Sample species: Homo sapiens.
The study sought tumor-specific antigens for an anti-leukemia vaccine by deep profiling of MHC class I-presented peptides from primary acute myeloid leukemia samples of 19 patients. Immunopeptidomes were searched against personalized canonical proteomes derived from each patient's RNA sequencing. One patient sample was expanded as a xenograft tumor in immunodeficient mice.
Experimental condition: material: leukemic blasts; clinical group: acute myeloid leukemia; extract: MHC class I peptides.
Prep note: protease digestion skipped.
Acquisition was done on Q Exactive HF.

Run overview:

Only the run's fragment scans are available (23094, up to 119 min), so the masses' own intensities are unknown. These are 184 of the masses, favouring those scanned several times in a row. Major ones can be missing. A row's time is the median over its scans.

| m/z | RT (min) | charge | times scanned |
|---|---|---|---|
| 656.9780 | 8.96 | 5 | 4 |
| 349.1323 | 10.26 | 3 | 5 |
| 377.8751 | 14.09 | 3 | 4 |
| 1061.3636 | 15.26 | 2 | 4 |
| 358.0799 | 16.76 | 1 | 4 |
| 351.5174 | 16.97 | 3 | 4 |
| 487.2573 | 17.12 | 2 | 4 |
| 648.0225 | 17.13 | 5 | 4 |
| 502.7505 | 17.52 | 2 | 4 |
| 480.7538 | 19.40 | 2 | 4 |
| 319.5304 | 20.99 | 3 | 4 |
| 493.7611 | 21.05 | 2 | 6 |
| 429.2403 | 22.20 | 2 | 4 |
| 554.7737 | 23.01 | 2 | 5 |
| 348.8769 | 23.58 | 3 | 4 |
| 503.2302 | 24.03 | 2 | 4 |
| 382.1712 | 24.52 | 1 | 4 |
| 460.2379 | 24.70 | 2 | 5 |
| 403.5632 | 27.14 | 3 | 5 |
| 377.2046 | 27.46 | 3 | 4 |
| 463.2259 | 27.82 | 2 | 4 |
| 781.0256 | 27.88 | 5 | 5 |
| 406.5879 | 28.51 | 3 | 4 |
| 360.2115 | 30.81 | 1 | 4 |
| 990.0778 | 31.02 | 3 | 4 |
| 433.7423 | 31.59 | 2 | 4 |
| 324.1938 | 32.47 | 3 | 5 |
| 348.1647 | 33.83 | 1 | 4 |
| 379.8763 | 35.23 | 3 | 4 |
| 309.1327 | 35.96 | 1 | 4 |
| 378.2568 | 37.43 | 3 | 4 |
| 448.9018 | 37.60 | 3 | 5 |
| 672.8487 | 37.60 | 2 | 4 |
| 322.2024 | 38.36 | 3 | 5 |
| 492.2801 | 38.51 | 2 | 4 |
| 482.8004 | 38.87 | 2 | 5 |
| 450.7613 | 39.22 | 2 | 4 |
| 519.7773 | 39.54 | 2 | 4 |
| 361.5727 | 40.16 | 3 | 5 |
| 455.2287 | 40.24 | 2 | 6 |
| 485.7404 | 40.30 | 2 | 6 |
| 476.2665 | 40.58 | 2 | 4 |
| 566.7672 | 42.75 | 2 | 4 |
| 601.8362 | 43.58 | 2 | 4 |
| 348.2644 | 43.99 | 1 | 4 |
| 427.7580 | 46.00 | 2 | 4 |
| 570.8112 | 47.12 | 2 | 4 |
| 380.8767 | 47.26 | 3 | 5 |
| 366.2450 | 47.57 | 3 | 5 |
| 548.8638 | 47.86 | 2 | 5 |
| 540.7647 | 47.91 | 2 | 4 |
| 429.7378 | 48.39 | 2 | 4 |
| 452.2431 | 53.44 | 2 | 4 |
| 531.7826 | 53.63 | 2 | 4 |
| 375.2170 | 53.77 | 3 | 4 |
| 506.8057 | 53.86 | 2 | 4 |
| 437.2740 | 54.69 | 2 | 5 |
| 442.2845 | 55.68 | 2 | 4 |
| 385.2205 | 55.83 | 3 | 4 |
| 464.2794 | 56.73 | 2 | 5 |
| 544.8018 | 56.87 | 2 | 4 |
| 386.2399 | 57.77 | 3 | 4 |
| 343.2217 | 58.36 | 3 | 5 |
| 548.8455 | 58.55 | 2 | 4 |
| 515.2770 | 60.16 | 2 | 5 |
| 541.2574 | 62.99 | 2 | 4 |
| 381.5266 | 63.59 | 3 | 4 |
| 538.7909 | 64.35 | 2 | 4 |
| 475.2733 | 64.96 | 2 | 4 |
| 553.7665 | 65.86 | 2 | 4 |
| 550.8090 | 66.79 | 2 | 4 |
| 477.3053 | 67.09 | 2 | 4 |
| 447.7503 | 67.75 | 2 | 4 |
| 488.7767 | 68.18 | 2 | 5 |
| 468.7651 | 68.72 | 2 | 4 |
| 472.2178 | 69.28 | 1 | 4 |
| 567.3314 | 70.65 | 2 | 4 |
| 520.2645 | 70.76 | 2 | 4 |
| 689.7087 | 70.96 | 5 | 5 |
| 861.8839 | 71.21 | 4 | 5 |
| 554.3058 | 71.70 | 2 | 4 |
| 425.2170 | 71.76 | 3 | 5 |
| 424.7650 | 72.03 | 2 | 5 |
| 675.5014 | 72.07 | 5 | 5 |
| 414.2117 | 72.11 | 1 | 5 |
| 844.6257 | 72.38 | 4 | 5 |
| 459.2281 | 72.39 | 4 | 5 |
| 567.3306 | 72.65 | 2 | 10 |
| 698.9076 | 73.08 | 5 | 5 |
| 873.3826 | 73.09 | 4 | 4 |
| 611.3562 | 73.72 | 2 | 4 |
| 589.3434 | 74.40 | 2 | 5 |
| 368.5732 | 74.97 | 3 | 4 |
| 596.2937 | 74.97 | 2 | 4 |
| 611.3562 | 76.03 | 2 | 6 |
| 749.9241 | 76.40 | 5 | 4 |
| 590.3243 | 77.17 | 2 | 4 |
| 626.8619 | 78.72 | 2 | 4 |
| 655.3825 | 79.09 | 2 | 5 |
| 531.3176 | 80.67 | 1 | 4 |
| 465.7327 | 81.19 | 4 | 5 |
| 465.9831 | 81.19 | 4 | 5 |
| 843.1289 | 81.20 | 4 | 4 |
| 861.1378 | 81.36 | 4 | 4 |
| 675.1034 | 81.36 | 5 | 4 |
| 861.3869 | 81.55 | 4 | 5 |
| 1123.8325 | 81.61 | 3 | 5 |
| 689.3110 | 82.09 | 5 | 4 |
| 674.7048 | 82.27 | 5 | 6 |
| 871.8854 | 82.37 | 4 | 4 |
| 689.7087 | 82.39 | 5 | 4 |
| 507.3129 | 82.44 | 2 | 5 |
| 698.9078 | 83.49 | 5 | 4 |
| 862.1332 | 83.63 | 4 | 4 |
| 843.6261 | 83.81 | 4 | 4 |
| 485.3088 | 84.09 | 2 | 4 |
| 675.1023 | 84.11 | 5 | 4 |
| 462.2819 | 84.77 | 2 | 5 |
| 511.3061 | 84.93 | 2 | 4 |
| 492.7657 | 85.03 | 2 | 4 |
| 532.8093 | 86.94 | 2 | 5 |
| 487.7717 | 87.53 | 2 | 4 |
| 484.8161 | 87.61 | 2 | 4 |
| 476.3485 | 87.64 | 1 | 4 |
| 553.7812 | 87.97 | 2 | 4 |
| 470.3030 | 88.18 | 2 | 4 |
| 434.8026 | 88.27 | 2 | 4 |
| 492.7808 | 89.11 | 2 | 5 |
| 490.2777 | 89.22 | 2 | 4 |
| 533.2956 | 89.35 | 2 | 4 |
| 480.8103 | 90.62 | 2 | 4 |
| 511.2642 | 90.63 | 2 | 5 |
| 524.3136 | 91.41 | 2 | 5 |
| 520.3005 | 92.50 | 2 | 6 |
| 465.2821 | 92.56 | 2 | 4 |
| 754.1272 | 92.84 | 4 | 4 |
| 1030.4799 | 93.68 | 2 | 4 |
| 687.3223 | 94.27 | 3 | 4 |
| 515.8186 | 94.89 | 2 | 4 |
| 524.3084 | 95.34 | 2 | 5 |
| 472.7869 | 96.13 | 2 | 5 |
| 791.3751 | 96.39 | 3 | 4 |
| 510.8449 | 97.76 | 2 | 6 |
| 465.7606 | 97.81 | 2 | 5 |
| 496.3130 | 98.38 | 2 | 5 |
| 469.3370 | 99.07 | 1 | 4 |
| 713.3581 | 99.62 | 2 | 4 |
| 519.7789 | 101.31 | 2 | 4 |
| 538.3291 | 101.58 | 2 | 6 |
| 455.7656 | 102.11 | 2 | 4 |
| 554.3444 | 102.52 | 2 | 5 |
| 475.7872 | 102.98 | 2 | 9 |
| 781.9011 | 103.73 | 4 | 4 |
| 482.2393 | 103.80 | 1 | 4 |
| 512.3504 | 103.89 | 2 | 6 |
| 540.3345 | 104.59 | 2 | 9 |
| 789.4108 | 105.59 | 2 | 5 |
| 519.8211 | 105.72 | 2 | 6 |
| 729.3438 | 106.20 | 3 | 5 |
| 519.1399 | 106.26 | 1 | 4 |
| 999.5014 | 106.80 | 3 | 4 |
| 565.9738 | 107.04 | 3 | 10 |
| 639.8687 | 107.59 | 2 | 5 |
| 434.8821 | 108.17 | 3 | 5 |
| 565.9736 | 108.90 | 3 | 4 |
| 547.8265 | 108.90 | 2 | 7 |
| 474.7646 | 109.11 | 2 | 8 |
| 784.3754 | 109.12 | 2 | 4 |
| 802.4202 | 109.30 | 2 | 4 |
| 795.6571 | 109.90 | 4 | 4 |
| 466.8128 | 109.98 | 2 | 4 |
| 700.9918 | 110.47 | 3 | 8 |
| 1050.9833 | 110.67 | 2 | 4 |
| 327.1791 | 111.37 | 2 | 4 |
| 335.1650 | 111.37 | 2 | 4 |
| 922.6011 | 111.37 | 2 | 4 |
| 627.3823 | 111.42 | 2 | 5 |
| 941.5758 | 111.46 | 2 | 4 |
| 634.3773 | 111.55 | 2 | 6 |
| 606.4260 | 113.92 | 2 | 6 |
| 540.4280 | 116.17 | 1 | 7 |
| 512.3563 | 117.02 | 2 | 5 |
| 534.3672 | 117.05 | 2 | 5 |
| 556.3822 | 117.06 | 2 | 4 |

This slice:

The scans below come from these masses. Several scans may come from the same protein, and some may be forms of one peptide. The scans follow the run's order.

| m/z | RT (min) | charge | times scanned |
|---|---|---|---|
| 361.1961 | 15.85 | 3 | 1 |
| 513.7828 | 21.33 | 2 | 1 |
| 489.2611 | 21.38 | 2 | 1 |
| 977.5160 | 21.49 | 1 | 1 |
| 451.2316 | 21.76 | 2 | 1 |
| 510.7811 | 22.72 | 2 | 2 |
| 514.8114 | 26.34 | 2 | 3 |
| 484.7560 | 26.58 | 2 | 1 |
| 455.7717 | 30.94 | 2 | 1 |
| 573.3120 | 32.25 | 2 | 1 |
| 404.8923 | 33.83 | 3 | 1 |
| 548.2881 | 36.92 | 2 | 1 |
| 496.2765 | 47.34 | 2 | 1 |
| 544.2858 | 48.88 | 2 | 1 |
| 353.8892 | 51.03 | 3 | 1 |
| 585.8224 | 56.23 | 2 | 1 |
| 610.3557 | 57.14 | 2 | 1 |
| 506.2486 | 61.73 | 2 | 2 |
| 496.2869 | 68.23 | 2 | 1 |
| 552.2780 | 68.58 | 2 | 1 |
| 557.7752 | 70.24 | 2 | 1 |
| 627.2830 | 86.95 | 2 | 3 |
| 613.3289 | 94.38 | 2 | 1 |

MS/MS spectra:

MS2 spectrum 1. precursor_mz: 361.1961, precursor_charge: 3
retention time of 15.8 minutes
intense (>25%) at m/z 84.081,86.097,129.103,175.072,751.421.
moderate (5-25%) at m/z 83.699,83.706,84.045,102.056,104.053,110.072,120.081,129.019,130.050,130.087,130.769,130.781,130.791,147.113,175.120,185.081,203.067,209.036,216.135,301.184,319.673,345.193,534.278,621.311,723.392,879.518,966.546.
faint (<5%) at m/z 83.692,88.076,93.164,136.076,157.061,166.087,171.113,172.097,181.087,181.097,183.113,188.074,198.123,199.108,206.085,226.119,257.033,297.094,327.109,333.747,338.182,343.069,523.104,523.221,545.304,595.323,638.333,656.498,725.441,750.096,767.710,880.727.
Fragment assignments: 175.120 = y1 +R, 338.182 = y2 +Y, 638.333 = y5 +SGR, 319.673 = y5(2+), 751.421 = y6 +L, 879.518 = y7 +K, 966.546 = y8 +S, 203.067 = b2 +DS, 166.087 = b3(2+) +K, 534.278 = y4-NH3, 621.311 = y5-NH3, 175.072 = a2, 84.081 = imm K-NH3, 86.097 = imm L/I, 136.076 = imm Y
Proposed peptide: DSKLSGRYR (secure, 99%)
Protein: Small acidic protein (SMAP, O00193)

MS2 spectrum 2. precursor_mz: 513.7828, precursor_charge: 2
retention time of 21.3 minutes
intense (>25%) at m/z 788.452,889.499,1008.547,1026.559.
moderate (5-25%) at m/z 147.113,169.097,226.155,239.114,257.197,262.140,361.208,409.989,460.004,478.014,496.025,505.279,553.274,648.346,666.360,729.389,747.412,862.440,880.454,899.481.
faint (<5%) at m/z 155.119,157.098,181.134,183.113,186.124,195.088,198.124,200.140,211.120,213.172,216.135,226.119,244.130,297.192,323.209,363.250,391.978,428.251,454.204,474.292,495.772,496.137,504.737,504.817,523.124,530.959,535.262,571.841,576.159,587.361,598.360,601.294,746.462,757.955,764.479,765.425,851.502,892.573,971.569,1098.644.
Fragment assignments: 147.113 = y1 +K, 262.140 = y2 +D, 361.208 = y3 +V, 474.292 = y4 +L, 788.452 = y7 +SQV, 889.499 = y8 +T, 239.114 = b2 +HT, 454.204 = b4 +SQ, 553.274 = b5 +V, 666.360 = b6 +L, 765.425 = b7 +V, 880.454 = b8 +D, 244.130 = y2-H2O, 535.262 = b5-H2O, 648.346 = b6-H2O, 747.412 = b7-H2O, 862.440 = b8-H2O, 211.120 = a2, 1026.559 = precursor, 428.251 = SQVL internal
Proposed peptide: HTSQVLVDK (secure, 99%)
Protein: Multifunctional protein CAD (CAD, P27708)

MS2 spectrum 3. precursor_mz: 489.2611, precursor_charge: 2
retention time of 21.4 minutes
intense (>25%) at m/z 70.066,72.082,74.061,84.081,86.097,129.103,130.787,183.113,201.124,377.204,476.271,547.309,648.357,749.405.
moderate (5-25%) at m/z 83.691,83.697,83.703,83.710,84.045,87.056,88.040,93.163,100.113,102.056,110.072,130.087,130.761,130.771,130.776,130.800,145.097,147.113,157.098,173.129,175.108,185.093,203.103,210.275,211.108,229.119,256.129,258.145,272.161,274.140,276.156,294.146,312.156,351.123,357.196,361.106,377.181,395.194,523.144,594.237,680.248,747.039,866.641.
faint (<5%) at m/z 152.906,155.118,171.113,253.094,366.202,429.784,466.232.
Fragment assignments: 147.113 = y1 +K, 276.156 = y2 +E, 377.204 = y3 +T, 476.271 = y4 +V, 547.309 = y5 +A, 648.357 = y6 +T, 749.405 = y7 +T, 229.119 = b2 +EV, 129.103 = y1-H2O, 130.087 = y1-NH3, 258.145 = y2-H2O, 366.202 = y7-H2O(2+), 211.108 = b2-H2O, 312.156 = b3-H2O, 102.056 = a1, 201.124 = a2, 256.129 = TTA-H2O internal, 272.161 = TAV internal, 274.140 = TTA internal, 72.082 = imm V, 74.061 = imm T, 84.045 = imm E-H2O, 84.081 = imm K-NH3
Proposed peptide: EVTTAVTEK (secure, 99%)
Protein: Epidermal growth factor receptor substrate 15 (EPS15, P42566)

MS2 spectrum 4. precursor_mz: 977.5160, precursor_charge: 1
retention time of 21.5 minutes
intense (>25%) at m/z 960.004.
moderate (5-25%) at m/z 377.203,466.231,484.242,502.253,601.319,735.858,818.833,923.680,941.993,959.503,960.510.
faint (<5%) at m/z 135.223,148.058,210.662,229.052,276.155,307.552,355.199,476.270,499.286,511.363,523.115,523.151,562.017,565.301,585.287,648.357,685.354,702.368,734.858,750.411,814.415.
Same neutral mass as scan 3, at another charge and at about the same time. Recurring here: scan 3's y2, y3, y4 and y6.
Fragment assignments: 276.155 = y2 +EK, 377.203 = y3 +T, 476.270 = y4 +V, 648.357 = y6 +TA, 502.253 = b5, 601.319 = b6 +V, 702.368 = b7 +T, 484.242 = b5-H2O, 959.503 = precursor-H2O
Proposed peptide: EVTTAVTEK (secure, 99%)
Protein: Epidermal growth factor receptor substrate 15 (EPS15, P42566)

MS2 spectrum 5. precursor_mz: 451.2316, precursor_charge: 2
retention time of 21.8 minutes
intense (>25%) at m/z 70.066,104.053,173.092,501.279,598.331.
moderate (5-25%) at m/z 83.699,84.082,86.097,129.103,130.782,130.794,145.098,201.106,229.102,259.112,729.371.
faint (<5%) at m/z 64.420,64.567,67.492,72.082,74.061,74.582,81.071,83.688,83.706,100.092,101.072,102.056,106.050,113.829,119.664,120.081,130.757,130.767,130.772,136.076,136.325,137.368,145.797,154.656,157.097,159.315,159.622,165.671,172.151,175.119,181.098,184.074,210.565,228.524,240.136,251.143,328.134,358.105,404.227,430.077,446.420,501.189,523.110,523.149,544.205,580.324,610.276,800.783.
Fragment assignments: 175.119 = y1 +R, 404.227 = y4 +GTA, 501.279 = y5 +P, 251.143 = y5(2+), 598.331 = y6 +P, 729.371 = y7 +M, 173.092 = b2 +TA, 580.324 = y6-H2O, 74.061 = a1, 145.098 = a2, 201.106 = MP-CO internal, 229.102 = MP internal, 70.066 = imm P, 104.053 = imm M
Proposed peptide: TAMPPGTAR (secure, 99%)
Protein: Intraflagellar transport protein 74 homolog (IFT74, Q96LB3)

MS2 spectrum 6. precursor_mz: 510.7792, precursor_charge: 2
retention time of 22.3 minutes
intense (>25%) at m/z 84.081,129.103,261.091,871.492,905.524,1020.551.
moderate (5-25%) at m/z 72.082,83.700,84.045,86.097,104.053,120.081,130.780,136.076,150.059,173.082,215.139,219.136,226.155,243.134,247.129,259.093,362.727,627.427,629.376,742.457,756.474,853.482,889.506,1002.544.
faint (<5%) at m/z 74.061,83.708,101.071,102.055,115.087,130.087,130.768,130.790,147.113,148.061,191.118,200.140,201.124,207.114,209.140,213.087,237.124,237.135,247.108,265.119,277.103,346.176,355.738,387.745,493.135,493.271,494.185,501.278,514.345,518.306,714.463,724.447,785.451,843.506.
Fragment assignments: 150.059 = y1 +M, 905.524 = y7, 501.278 = b4, 629.376 = b5 +K, 742.457 = b6 +I, 871.492 = b7 +E, 261.091 = y2-H2O, 724.447 = b6-H2O, 362.727 = b6-H2O(2+), 853.482 = b7-H2O, 714.463 = a6, 843.506 = a7, 1020.551 = precursor, 514.345 = TRKK internal, 74.061 = imm T, 84.045 = imm E-H2O, 84.081 = imm K-NH3, 86.097 = imm L/I, 102.055 = imm E, 104.053 = imm M
Proposed peptide: DTRKKIEM (secure, 99%)
Protein: Activating signal cointegrator 1 complex subunit 1 (ASCC1, Q8N9N2)

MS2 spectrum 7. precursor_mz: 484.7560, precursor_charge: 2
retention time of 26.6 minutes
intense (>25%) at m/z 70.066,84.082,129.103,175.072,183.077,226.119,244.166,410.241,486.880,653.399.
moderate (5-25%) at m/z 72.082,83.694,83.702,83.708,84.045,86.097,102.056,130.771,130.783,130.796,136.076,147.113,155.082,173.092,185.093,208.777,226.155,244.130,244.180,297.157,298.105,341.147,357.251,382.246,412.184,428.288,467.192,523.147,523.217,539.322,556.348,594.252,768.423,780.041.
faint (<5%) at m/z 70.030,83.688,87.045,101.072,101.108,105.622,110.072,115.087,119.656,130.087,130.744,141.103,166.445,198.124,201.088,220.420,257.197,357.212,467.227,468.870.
Fragment assignments: 147.113 = y1 +K, 244.166 = y2 +P, 357.251 = y3 +I, 428.288 = y4 +A, 556.348 = y5 +Q, 653.399 = y6 +P, 768.423 = y7 +D, 201.088 = b2 +EA, 129.103 = y1-H2O, 130.087 = y1-NH3, 226.155 = y2-H2O, 539.322 = y5-NH3, 183.077 = b2-H2O, 298.105 = b3-H2O, 523.217 = b5-H2O, 594.252 = b6-H2O, 102.056 = a1, 173.092 = a2, 198.124 = PQ-CO internal, 226.119 = PQ internal, 297.157 = PQA internal, 341.147 = DPQ internal, 410.241 = PQAI internal, 412.184 = ADPQ internal, 70.066 = imm P, 84.045 = imm E-H2O, 84.082 = imm K-NH3, 86.097 = imm L/I, 101.072 = imm Q, 101.108 = imm K
Proposed peptide: EADPQAIPK (secure, 99%)
Protein: Methyl-CpG-binding protein 2 (MECP2, P51608)

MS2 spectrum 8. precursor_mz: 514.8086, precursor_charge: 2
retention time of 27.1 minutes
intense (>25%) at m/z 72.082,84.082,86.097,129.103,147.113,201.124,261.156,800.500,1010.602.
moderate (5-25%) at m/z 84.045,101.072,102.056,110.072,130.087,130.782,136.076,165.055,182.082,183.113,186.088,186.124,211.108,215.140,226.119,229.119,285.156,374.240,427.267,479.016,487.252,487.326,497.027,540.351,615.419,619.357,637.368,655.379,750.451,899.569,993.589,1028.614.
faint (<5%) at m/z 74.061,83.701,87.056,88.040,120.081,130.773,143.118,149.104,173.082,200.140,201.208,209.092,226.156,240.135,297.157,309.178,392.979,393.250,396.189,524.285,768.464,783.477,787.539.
Fragment assignments: 147.113 = y1 +K, 261.156 = y2 +N, 374.240 = y3 +I, 487.326 = y4 +L, 615.419 = y5 +K, 800.500 = y7 +GQ, 899.569 = y8 +V, 229.119 = b2 +EV, 655.379 = b6, 768.464 = b7 +I, 129.103 = y1-H2O, 130.087 = y1-NH3, 783.477 = y7-NH3, 211.108 = b2-H2O, 396.189 = b4-H2O, 524.285 = b5-H2O, 637.368 = b6-H2O, 750.451 = b7-H2O, 102.056 = a1, 201.124 = a2, 1028.614 = precursor, 186.088 = GQ internal, 285.156 = VGQ internal, 427.267 = GQKL internal, 72.082 = imm V, 84.045 = imm E-H2O, 84.082 = imm K-NH3, 86.097 = imm L/I, 87.056 = imm N, 101.072 = imm Q
Proposed peptide: EVGQKLINK (secure, 99%)
Protein: STE20-like serine/threonine-protein kinase (SLK, Q9H2G2)

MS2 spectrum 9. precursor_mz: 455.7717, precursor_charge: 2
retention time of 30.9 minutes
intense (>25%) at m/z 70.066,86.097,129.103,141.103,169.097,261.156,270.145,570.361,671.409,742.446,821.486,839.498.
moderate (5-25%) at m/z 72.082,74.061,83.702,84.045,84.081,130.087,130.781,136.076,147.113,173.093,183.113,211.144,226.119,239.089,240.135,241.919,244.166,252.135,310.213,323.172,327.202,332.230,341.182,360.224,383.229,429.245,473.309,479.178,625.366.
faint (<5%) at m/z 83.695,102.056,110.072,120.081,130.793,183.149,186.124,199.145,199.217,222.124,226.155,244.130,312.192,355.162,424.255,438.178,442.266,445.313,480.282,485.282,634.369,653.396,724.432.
Fragment assignments: 147.113 = y1 +K, 261.156 = y2 +N, 360.224 = y3 +V, 473.309 = y4 +L, 570.361 = y5 +P, 671.409 = y6 +T, 742.446 = y7 +A, 839.498 = y8 +P, 169.097 = b2 +AP, 240.135 = b3 +A, 341.182 = b4 +T, 129.103 = y1-H2O, 130.087 = y1-NH3, 244.130 = y2-NH3, 653.396 = y6-H2O, 327.202 = y6-H2O(2+), 724.432 = y7-H2O, 821.486 = y8-H2O, 222.124 = b3-H2O, 323.172 = b4-H2O, 141.103 = a2, 173.093 = AT internal, 183.149 = PL-CO internal, 211.144 = PL internal, 252.135 = PAT-H2O internal, 270.145 = PAT internal, 310.213 = PLV internal, 312.192 = TPL internal, 383.229 = ATPL internal, 424.255 = PLVN internal, 480.282 = PATPL internal, 70.066 = imm P, 72.082 = imm V, 74.061 = imm T, 84.081 = imm K-NH3, 86.097 = imm L/I
Proposed peptide: APATPLVNK (secure, 99%)
Protein: Cordon-bleu protein-like 1 (COBLL1, Q53SF7)

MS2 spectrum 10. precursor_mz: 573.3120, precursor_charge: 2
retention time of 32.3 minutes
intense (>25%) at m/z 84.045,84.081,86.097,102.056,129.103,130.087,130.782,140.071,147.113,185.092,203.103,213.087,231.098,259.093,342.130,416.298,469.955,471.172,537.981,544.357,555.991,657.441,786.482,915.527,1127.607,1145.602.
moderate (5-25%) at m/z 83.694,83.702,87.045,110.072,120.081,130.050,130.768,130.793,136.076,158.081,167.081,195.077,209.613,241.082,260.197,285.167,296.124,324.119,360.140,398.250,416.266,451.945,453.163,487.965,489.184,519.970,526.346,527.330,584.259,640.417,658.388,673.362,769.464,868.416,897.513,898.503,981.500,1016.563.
Fragment assignments: 147.113 = y1 +K, 260.197 = y2 +I, 416.298 = y3 +R, 544.357 = y4 +Q, 657.441 = y5 +L, 786.482 = y6 +E, 915.527 = y7 +E, 231.098 = b2 +ET, 360.140 = b3 +E, 489.184 = b4 +E, 129.103 = y1-H2O, 130.087 = y1-NH3, 526.346 = y4-H2O, 527.330 = y4-NH3, 640.417 = y5-NH3, 769.464 = y6-NH3, 897.513 = y7-H2O, 898.503 = y7-NH3, 213.087 = b2-H2O, 342.130 = b3-H2O, 471.172 = b4-H2O, 584.259 = b5-H2O, 868.416 = b7-H2O, 981.500 = b8-H2O, 102.056 = a1, 203.103 = a2, 241.082 = EE-H2O internal, 259.093 = EE internal, 285.167 = QR internal, 398.250 = LQR internal, 84.045 = imm E-H2O, 84.081 = imm K-NH3, 86.097 = imm L/I
Proposed peptide: ETEELQRIK (secure, 99%)
Protein: Cytohesin-4 (CYTH4, Q9UIA0)

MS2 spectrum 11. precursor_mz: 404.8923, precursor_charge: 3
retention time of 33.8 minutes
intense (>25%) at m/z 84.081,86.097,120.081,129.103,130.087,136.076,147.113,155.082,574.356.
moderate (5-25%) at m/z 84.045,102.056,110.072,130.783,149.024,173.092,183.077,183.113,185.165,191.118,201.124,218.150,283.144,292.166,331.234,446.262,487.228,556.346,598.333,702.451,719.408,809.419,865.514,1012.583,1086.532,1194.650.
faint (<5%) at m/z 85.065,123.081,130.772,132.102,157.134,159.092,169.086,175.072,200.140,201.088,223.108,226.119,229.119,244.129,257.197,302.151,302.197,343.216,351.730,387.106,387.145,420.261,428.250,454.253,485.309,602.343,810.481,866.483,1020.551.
Fragment assignments: 147.113 = y1 +K, 218.150 = y2 +A, 331.234 = y3 +L, 446.262 = y4 +D, 574.356 = y5 +K, 702.451 = y6 +K, 351.730 = y6(2+), 865.514 = y7 +Y, 1012.583 = y8 +F, 201.088 = b2 +EA, 129.103 = y1-H2O, 130.087 = y1-NH3, 200.140 = y2-H2O, 201.124 = y2-NH3, 428.250 = y4-H2O, 556.346 = y5-H2O, 343.216 = y6-NH3(2+), 183.077 = b2-H2O, 102.056 = a1, 173.092 = a2, 229.119 = DL internal, 244.129 = KD internal, 257.197 = KK internal, 292.166 = YK internal, 420.261 = YKK internal, 485.309 = KKDL internal, 84.045 = imm E-H2O, 84.081 = imm K-NH3, 86.097 = imm L/I, 120.081 = imm F, 136.076 = imm Y
Proposed peptide: EAFYKKDLAK (secure, 99%)
Protein: Cullin-4A (CUL4A, Q13619) (or a close relative)

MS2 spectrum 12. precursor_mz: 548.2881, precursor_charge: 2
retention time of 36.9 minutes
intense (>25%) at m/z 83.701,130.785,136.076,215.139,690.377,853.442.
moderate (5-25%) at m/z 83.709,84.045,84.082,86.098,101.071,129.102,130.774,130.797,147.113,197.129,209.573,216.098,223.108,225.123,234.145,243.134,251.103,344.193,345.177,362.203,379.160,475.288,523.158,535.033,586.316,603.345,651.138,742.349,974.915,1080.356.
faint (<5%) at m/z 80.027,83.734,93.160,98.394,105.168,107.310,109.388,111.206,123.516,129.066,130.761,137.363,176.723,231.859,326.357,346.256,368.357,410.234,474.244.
Fragment assignments: 147.113 = y1 +K, 234.145 = y2 +S, 362.203 = y3 +Q, 475.288 = y4 +I, 603.345 = y5 +Q, 690.377 = y6 +S, 853.442 = y7 +Y, 243.134 = b2 +EI, 129.102 = y1-H2O, 344.193 = y3-H2O, 345.177 = y3-NH3, 586.316 = y5-NH3, 225.123 = b2-H2O, 215.139 = a2, 216.098 = SQ internal, 223.108 = YS-CO internal, 251.103 = YS internal, 379.160 = YSQ internal, 84.045 = imm E-H2O, 84.082 = imm K-NH3, 86.098 = imm L/I, 101.071 = imm Q, 136.076 = imm Y
Proposed peptide: EIYSQIQSK (secure, 99%)
Protein: Transketolase (TKT, P29401)

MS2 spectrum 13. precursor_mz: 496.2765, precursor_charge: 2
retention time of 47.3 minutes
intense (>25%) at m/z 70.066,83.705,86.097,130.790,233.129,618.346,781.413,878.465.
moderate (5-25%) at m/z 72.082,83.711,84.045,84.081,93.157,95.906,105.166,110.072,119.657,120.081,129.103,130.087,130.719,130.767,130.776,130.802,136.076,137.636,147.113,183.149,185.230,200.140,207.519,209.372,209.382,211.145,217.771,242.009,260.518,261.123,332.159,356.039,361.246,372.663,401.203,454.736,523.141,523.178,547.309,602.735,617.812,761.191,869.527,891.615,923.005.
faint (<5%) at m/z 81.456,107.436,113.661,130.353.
Fragment assignments: 147.113 = y1 +K, 361.246 = y3 +TL, 547.309 = y5 +GE, 618.346 = y6 +A, 781.413 = y7 +Y, 878.465 = y8 +P, 211.145 = b2 +IP, 129.103 = y1-H2O, 130.087 = y1-NH3, 183.149 = a2, 233.129 = PY-CO internal, 261.123 = PY internal, 332.159 = PYA internal, 401.203 = GETL internal, 70.066 = imm P, 84.045 = imm E-H2O, 84.081 = imm K-NH3, 86.097 = imm L/I, 136.076 = imm Y
Proposed peptide: IPYAGETLK (secure, 99%)
Protein: BRISC and BRCA1-A complex member 2 (BABAM2, Q9NXR7)

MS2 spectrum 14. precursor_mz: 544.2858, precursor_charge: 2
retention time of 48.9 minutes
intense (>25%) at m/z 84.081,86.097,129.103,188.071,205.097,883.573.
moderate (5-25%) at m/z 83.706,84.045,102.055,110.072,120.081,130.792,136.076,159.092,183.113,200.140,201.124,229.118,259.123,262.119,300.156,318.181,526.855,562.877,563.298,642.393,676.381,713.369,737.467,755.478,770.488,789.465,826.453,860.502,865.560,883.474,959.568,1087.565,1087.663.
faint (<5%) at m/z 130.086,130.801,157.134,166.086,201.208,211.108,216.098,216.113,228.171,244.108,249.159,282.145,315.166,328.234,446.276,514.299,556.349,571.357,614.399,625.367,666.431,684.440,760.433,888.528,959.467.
Fragment assignments: 205.097 = y1 +W, 262.119 = y2 +G, 959.467 = y9, 200.140 = b2 +KA, 713.369 = b7, 826.453 = b8 +L, 883.474 = b9 +G, 244.108 = y2-H2O, 183.113 = b2-NH3, 1087.565 = precursor, 84.045 = imm Q-NH3, 84.081 = imm K-NH3, 86.097 = imm L/I, 159.092 = imm W
Proposed peptide: KARQGGDLGW (secure, 99%)
Protein: Peptidyl-prolyl cis-trans isomerase NIMA-interacting 4 (PIN4, Q9Y237)
Looks chimeric with: KAKTNVKLW [z=2] - 318.181 = y2, 328.234 = b3, 446.276 = y3, 642.393 = b6, 760.433 = y6, 770.488 = b7, 883.573 = b8, 888.528 = y7, 959.568 = y8

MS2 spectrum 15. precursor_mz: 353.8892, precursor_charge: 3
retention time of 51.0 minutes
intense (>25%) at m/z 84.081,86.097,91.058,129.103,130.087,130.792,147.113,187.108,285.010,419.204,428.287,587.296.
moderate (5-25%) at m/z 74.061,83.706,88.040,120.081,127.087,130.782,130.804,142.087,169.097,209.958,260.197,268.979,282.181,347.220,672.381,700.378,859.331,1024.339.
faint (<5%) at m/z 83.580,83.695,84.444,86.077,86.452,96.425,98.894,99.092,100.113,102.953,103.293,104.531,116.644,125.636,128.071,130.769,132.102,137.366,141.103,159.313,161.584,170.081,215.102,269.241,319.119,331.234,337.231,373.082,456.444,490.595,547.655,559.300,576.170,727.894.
Fragment assignments: nothing assigned
Proposed peptide: none found

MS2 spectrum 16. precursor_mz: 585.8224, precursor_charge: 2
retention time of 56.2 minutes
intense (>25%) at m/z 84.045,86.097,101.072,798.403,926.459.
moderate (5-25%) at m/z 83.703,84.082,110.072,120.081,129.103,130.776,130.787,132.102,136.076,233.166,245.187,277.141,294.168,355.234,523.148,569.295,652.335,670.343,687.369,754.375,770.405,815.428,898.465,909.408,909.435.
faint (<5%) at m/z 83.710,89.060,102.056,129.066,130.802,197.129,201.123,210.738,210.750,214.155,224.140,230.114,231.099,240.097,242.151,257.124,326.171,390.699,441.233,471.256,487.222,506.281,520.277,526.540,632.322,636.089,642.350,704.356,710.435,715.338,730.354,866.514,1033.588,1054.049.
Fragment assignments: 132.102 = y1 +L, 245.187 = y2 +L, 1033.588 = y8, 294.168 = b2 +HR, 441.233 = b3 +F, 569.295 = b4 +Q, 670.343 = b5 +T, 798.403 = b6 +Q, 926.459 = b7 +Q, 520.277 = b8(2+) +L, 355.234 = y3-H2O, 277.141 = b2-NH3, 652.335 = b5-H2O, 390.699 = b6-H2O(2+), 909.435 = b7-NH3, 642.350 = a5, 770.405 = a6, 898.465 = a7, 214.155 = QL-CO internal, 230.114 = QT internal, 242.151 = QL internal, 257.124 = QQ internal, 471.256 = TQQL internal, 84.045 = imm Q-NH3, 86.097 = imm L/I, 101.072 = imm Q, 110.072 = imm H, 120.081 = imm F
Proposed peptide: HRFQTQQLL (secure, 99%)
Protein: Tyrosine-protein kinase BTK (BTK, Q06187)

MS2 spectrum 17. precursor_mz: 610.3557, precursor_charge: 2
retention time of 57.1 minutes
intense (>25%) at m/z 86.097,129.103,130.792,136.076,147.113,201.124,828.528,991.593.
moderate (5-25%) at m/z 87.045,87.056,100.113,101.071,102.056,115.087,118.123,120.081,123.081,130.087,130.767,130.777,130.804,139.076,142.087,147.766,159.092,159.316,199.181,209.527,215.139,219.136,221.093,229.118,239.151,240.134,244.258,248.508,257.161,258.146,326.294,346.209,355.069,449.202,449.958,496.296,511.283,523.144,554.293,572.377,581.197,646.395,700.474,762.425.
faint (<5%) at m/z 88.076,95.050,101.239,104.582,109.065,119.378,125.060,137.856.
Fragment assignments: 147.113 = y1 +K, 346.209 = y3 +AQ, 572.377 = y5 +LI, 700.474 = y6 +K, 828.528 = y8 +GA, 991.593 = y9 +Y, 496.296 = y9(2+), 229.118 = b2 +DL, 449.202 = b4 +YG, 129.103 = y1-H2O, 130.087 = y1-NH3, 257.161 = y2-H2O, 258.146 = y2-NH3, 201.124 = a2, 221.093 = YG internal, 86.097 = imm L/I, 101.071 = imm Q, 136.076 = imm Y
Proposed peptide: DLYGAKLIAQK (secure, 99%)
Protein: rRNA-processing protein UTP23 homolog (UTP23, Q9BRU9)

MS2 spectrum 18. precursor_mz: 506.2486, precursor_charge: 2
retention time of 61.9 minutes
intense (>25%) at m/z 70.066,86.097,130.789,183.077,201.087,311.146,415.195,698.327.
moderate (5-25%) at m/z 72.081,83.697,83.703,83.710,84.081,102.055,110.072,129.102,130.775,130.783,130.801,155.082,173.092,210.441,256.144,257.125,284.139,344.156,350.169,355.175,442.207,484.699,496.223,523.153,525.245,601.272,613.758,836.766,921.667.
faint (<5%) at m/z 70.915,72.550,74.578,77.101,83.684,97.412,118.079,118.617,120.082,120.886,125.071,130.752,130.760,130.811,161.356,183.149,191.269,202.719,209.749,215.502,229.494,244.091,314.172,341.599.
Fragment assignments: 257.125 = y2 +TH, 344.156 = y3 +S, 415.195 = y4 +A, 601.272 = y5 +W, 698.327 = y6 +P, 201.087 = b2 +EA, 314.172 = b3 +L, 183.077 = b2-H2O, 102.055 = a1, 173.092 = a2, 256.144 = PW-CO internal, 284.139 = PW internal, 355.175 = PWA internal, 442.207 = PWAS internal, 70.066 = imm P, 86.097 = imm L/I, 110.072 = imm H
Proposed peptide: EALPWASTH (secure, 99%)
Protein: Membrane progestin receptor beta (PAQR8, Q8TEZ7)

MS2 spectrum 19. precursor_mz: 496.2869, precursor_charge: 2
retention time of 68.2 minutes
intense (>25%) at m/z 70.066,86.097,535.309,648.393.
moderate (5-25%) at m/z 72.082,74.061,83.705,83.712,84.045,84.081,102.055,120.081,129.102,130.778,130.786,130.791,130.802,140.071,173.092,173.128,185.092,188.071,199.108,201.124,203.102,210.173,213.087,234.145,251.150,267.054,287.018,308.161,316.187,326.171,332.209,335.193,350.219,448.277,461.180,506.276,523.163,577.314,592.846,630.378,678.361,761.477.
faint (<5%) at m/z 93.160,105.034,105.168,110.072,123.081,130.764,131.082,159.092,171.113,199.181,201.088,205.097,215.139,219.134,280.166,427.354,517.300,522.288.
Fragment assignments: 234.145 = y2 +SK, 335.193 = y3 +T, 448.277 = y4 +L, 535.309 = y5 +S, 648.393 = y6 +L, 761.477 = y7 +L, 129.102 = y1-H2O, 517.300 = y5-H2O, 630.378 = y6-H2O, 213.087 = b2-H2O, 326.171 = b3-H2O, 102.055 = a1, 203.102 = a2, 316.187 = a3, 173.128 = LS-CO internal, 201.124 = LS internal, 215.139 = TL internal, 74.061 = imm T, 84.045 = imm E-H2O, 84.081 = imm K-NH3, 86.097 = imm L/I
Proposed peptide: ETLLSLTSK (secure, 99%)
Protein: Wings apart-like protein homolog (WAPL, Q7Z5K2)

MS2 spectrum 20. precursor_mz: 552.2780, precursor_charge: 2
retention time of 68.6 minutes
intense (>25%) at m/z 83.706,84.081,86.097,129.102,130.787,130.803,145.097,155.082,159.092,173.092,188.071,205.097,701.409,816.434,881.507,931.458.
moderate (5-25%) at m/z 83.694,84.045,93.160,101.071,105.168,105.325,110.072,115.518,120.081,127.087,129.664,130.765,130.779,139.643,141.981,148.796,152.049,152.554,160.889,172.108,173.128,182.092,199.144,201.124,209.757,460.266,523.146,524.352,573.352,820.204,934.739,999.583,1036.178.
Fragment assignments: 205.097 = y1 +W, 460.266 = y3 +RV, 573.352 = y4 +I, 701.409 = y6 +GA, 816.434 = y7 +D, 931.458 = y8 +D, 173.092 = b2 +AT, 155.082 = b2-H2O, 145.097 = a2, 86.097 = imm L/I, 159.092 = imm W
Proposed peptide: ATDDGAIRVW (secure, 99%)
Protein: Regulatory-associated protein of mTOR (RPTOR, Q8N122)

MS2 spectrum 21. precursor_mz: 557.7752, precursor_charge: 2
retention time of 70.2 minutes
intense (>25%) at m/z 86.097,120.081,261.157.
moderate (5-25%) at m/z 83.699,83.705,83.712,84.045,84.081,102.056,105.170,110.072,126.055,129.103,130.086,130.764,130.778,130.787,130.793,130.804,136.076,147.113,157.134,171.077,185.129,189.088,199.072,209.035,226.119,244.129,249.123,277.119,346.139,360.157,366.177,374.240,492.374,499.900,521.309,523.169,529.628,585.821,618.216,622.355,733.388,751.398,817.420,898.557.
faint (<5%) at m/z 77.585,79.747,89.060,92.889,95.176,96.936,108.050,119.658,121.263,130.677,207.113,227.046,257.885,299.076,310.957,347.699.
Fragment assignments: 147.113 = y1 +K, 261.157 = y2 +N, 374.240 = y3 +I, 521.309 = y4 +F, 622.355 = y5 +T, 751.398 = y6 +E, 129.103 = y1-H2O, 130.086 = y1-NH3, 244.129 = y2-NH3, 733.388 = y6-H2O, 199.072 = b2-H2O, 346.139 = b3-H2O, 102.056 = a1, 189.088 = a2, 249.123 = TF internal, 277.119 = FE internal, 84.045 = imm E-H2O, 84.081 = imm K-NH3, 86.097 = imm L/I, 120.081 = imm F
Proposed peptide: ESFETFINK (secure, 99%)
Protein: Cullin-4A (CUL4A, Q13619)

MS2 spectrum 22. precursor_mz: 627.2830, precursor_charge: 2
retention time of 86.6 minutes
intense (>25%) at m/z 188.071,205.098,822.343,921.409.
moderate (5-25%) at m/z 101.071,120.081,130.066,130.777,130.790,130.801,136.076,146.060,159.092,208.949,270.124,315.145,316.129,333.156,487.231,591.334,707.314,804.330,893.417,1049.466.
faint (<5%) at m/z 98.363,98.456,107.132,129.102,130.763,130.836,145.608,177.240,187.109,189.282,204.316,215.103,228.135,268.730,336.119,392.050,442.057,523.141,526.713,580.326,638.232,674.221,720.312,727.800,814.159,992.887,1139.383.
Fragment assignments: 205.098 = y1 +W, 333.156 = y2 +Q, 487.231 = b4, 707.314 = b6 +GY, 822.343 = b7 +D, 921.409 = b8 +V, 1049.466 = b9 +Q, 315.145 = y2-H2O, 316.129 = y2-NH3, 804.330 = b7-H2O, 893.417 = a8, 187.109 = DV-CO internal, 215.103 = DV internal, 228.135 = VQ internal, 336.119 = DGY internal, 101.071 = imm Q, 136.076 = imm Y, 159.092 = imm W
Proposed peptide: KGWDGYDVQW (secure, 99%)
Protein: Store-operated calcium entry-associated regulatory factor (SARAF, Q96BY9)

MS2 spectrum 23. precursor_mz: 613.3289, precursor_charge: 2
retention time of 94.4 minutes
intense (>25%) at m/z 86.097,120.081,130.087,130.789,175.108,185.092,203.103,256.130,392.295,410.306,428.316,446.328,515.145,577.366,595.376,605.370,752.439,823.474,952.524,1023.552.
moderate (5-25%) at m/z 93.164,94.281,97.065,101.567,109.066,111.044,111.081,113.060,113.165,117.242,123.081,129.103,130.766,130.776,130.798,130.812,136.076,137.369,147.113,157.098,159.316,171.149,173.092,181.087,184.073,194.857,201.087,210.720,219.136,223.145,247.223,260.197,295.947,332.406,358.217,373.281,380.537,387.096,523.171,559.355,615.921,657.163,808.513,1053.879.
Fragment assignments: 147.113 = y1 +K, 260.197 = y2 +L, 373.281 = y3 +L, 605.370 = y5 +TM, 752.439 = y6 +F, 823.474 = y7 +A, 952.524 = y8 +E, 1023.552 = y9 +A, 203.103 = b2 +TT, 129.103 = y1-H2O, 130.087 = y1-NH3, 185.092 = b2-H2O, 256.130 = b3-H2O, 175.108 = a2, 358.217 = MLL internal, 86.097 = imm L/I, 120.081 = imm F
Proposed peptide: TTAEAFTMLLK (secure, 99%)
Protein: BTB/POZ domain-containing protein 9 (BTBD9, Q96Q07)

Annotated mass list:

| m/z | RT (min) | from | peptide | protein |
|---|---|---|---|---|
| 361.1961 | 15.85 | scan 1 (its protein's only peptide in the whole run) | DSKLSGRYR | SMAP (rests on one peptide) |
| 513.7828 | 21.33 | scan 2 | HTSQVLVDK | CAD |
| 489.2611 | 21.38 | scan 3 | EVTTAVTEK | EPS15 |
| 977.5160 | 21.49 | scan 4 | EVTTAVTEK | EPS15 |
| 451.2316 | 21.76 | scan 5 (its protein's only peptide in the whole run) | TAMPPGTAR | IFT74 (rests on one peptide) |
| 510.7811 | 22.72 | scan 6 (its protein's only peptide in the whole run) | DTRKKIEM | ASCC1 (rests on one peptide) |
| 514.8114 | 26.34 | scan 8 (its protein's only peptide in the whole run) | EVGQKLINK | SLK (rests on one peptide) |
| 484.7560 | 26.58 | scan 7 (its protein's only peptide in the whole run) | EADPQAIPK | MECP2 (rests on one peptide) |
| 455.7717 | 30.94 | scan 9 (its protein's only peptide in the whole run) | APATPLVNK | COBLL1 (rests on one peptide) |
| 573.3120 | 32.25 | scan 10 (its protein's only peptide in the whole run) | ETEELQRIK | CYTH4 (rests on one peptide) |
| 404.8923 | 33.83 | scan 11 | EAFYKKDLAK | CUL4A (or a close relative) |
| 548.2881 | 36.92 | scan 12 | EIYSQIQSK | TKT |
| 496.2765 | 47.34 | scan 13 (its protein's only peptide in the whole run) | IPYAGETLK | BABAM2 (rests on one peptide) |
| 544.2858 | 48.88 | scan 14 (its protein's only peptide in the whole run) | KARQGGDLGW | PIN4 (rests on one peptide) |
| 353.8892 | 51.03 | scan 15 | unassigned | - |
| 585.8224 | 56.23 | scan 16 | HRFQTQQLL | BTK |
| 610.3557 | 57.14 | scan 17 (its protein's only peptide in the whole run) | DLYGAKLIAQK | UTP23 (rests on one peptide) |
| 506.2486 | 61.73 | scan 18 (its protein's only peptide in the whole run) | EALPWASTH | PAQR8 (rests on one peptide) |
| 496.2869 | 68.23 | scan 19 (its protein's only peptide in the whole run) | ETLLSLTSK | WAPL (rests on one peptide) |
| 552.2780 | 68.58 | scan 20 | ATDDGAIRVW | RPTOR |
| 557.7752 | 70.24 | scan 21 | ESFETFINK | CUL4A |
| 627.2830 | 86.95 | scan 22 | KGWDGYDVQW | SARAF |
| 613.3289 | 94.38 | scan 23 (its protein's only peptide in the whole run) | TTAEAFTMLLK | BTBD9 (rests on one peptide) |

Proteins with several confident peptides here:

- Scans 11 and 21: 2 peptides of Cullin-4A (CUL4A, Q13619). These scans cover residues 392-400 and 450-459 of its 759 residues. 1 of the peptides could also come from a close relative.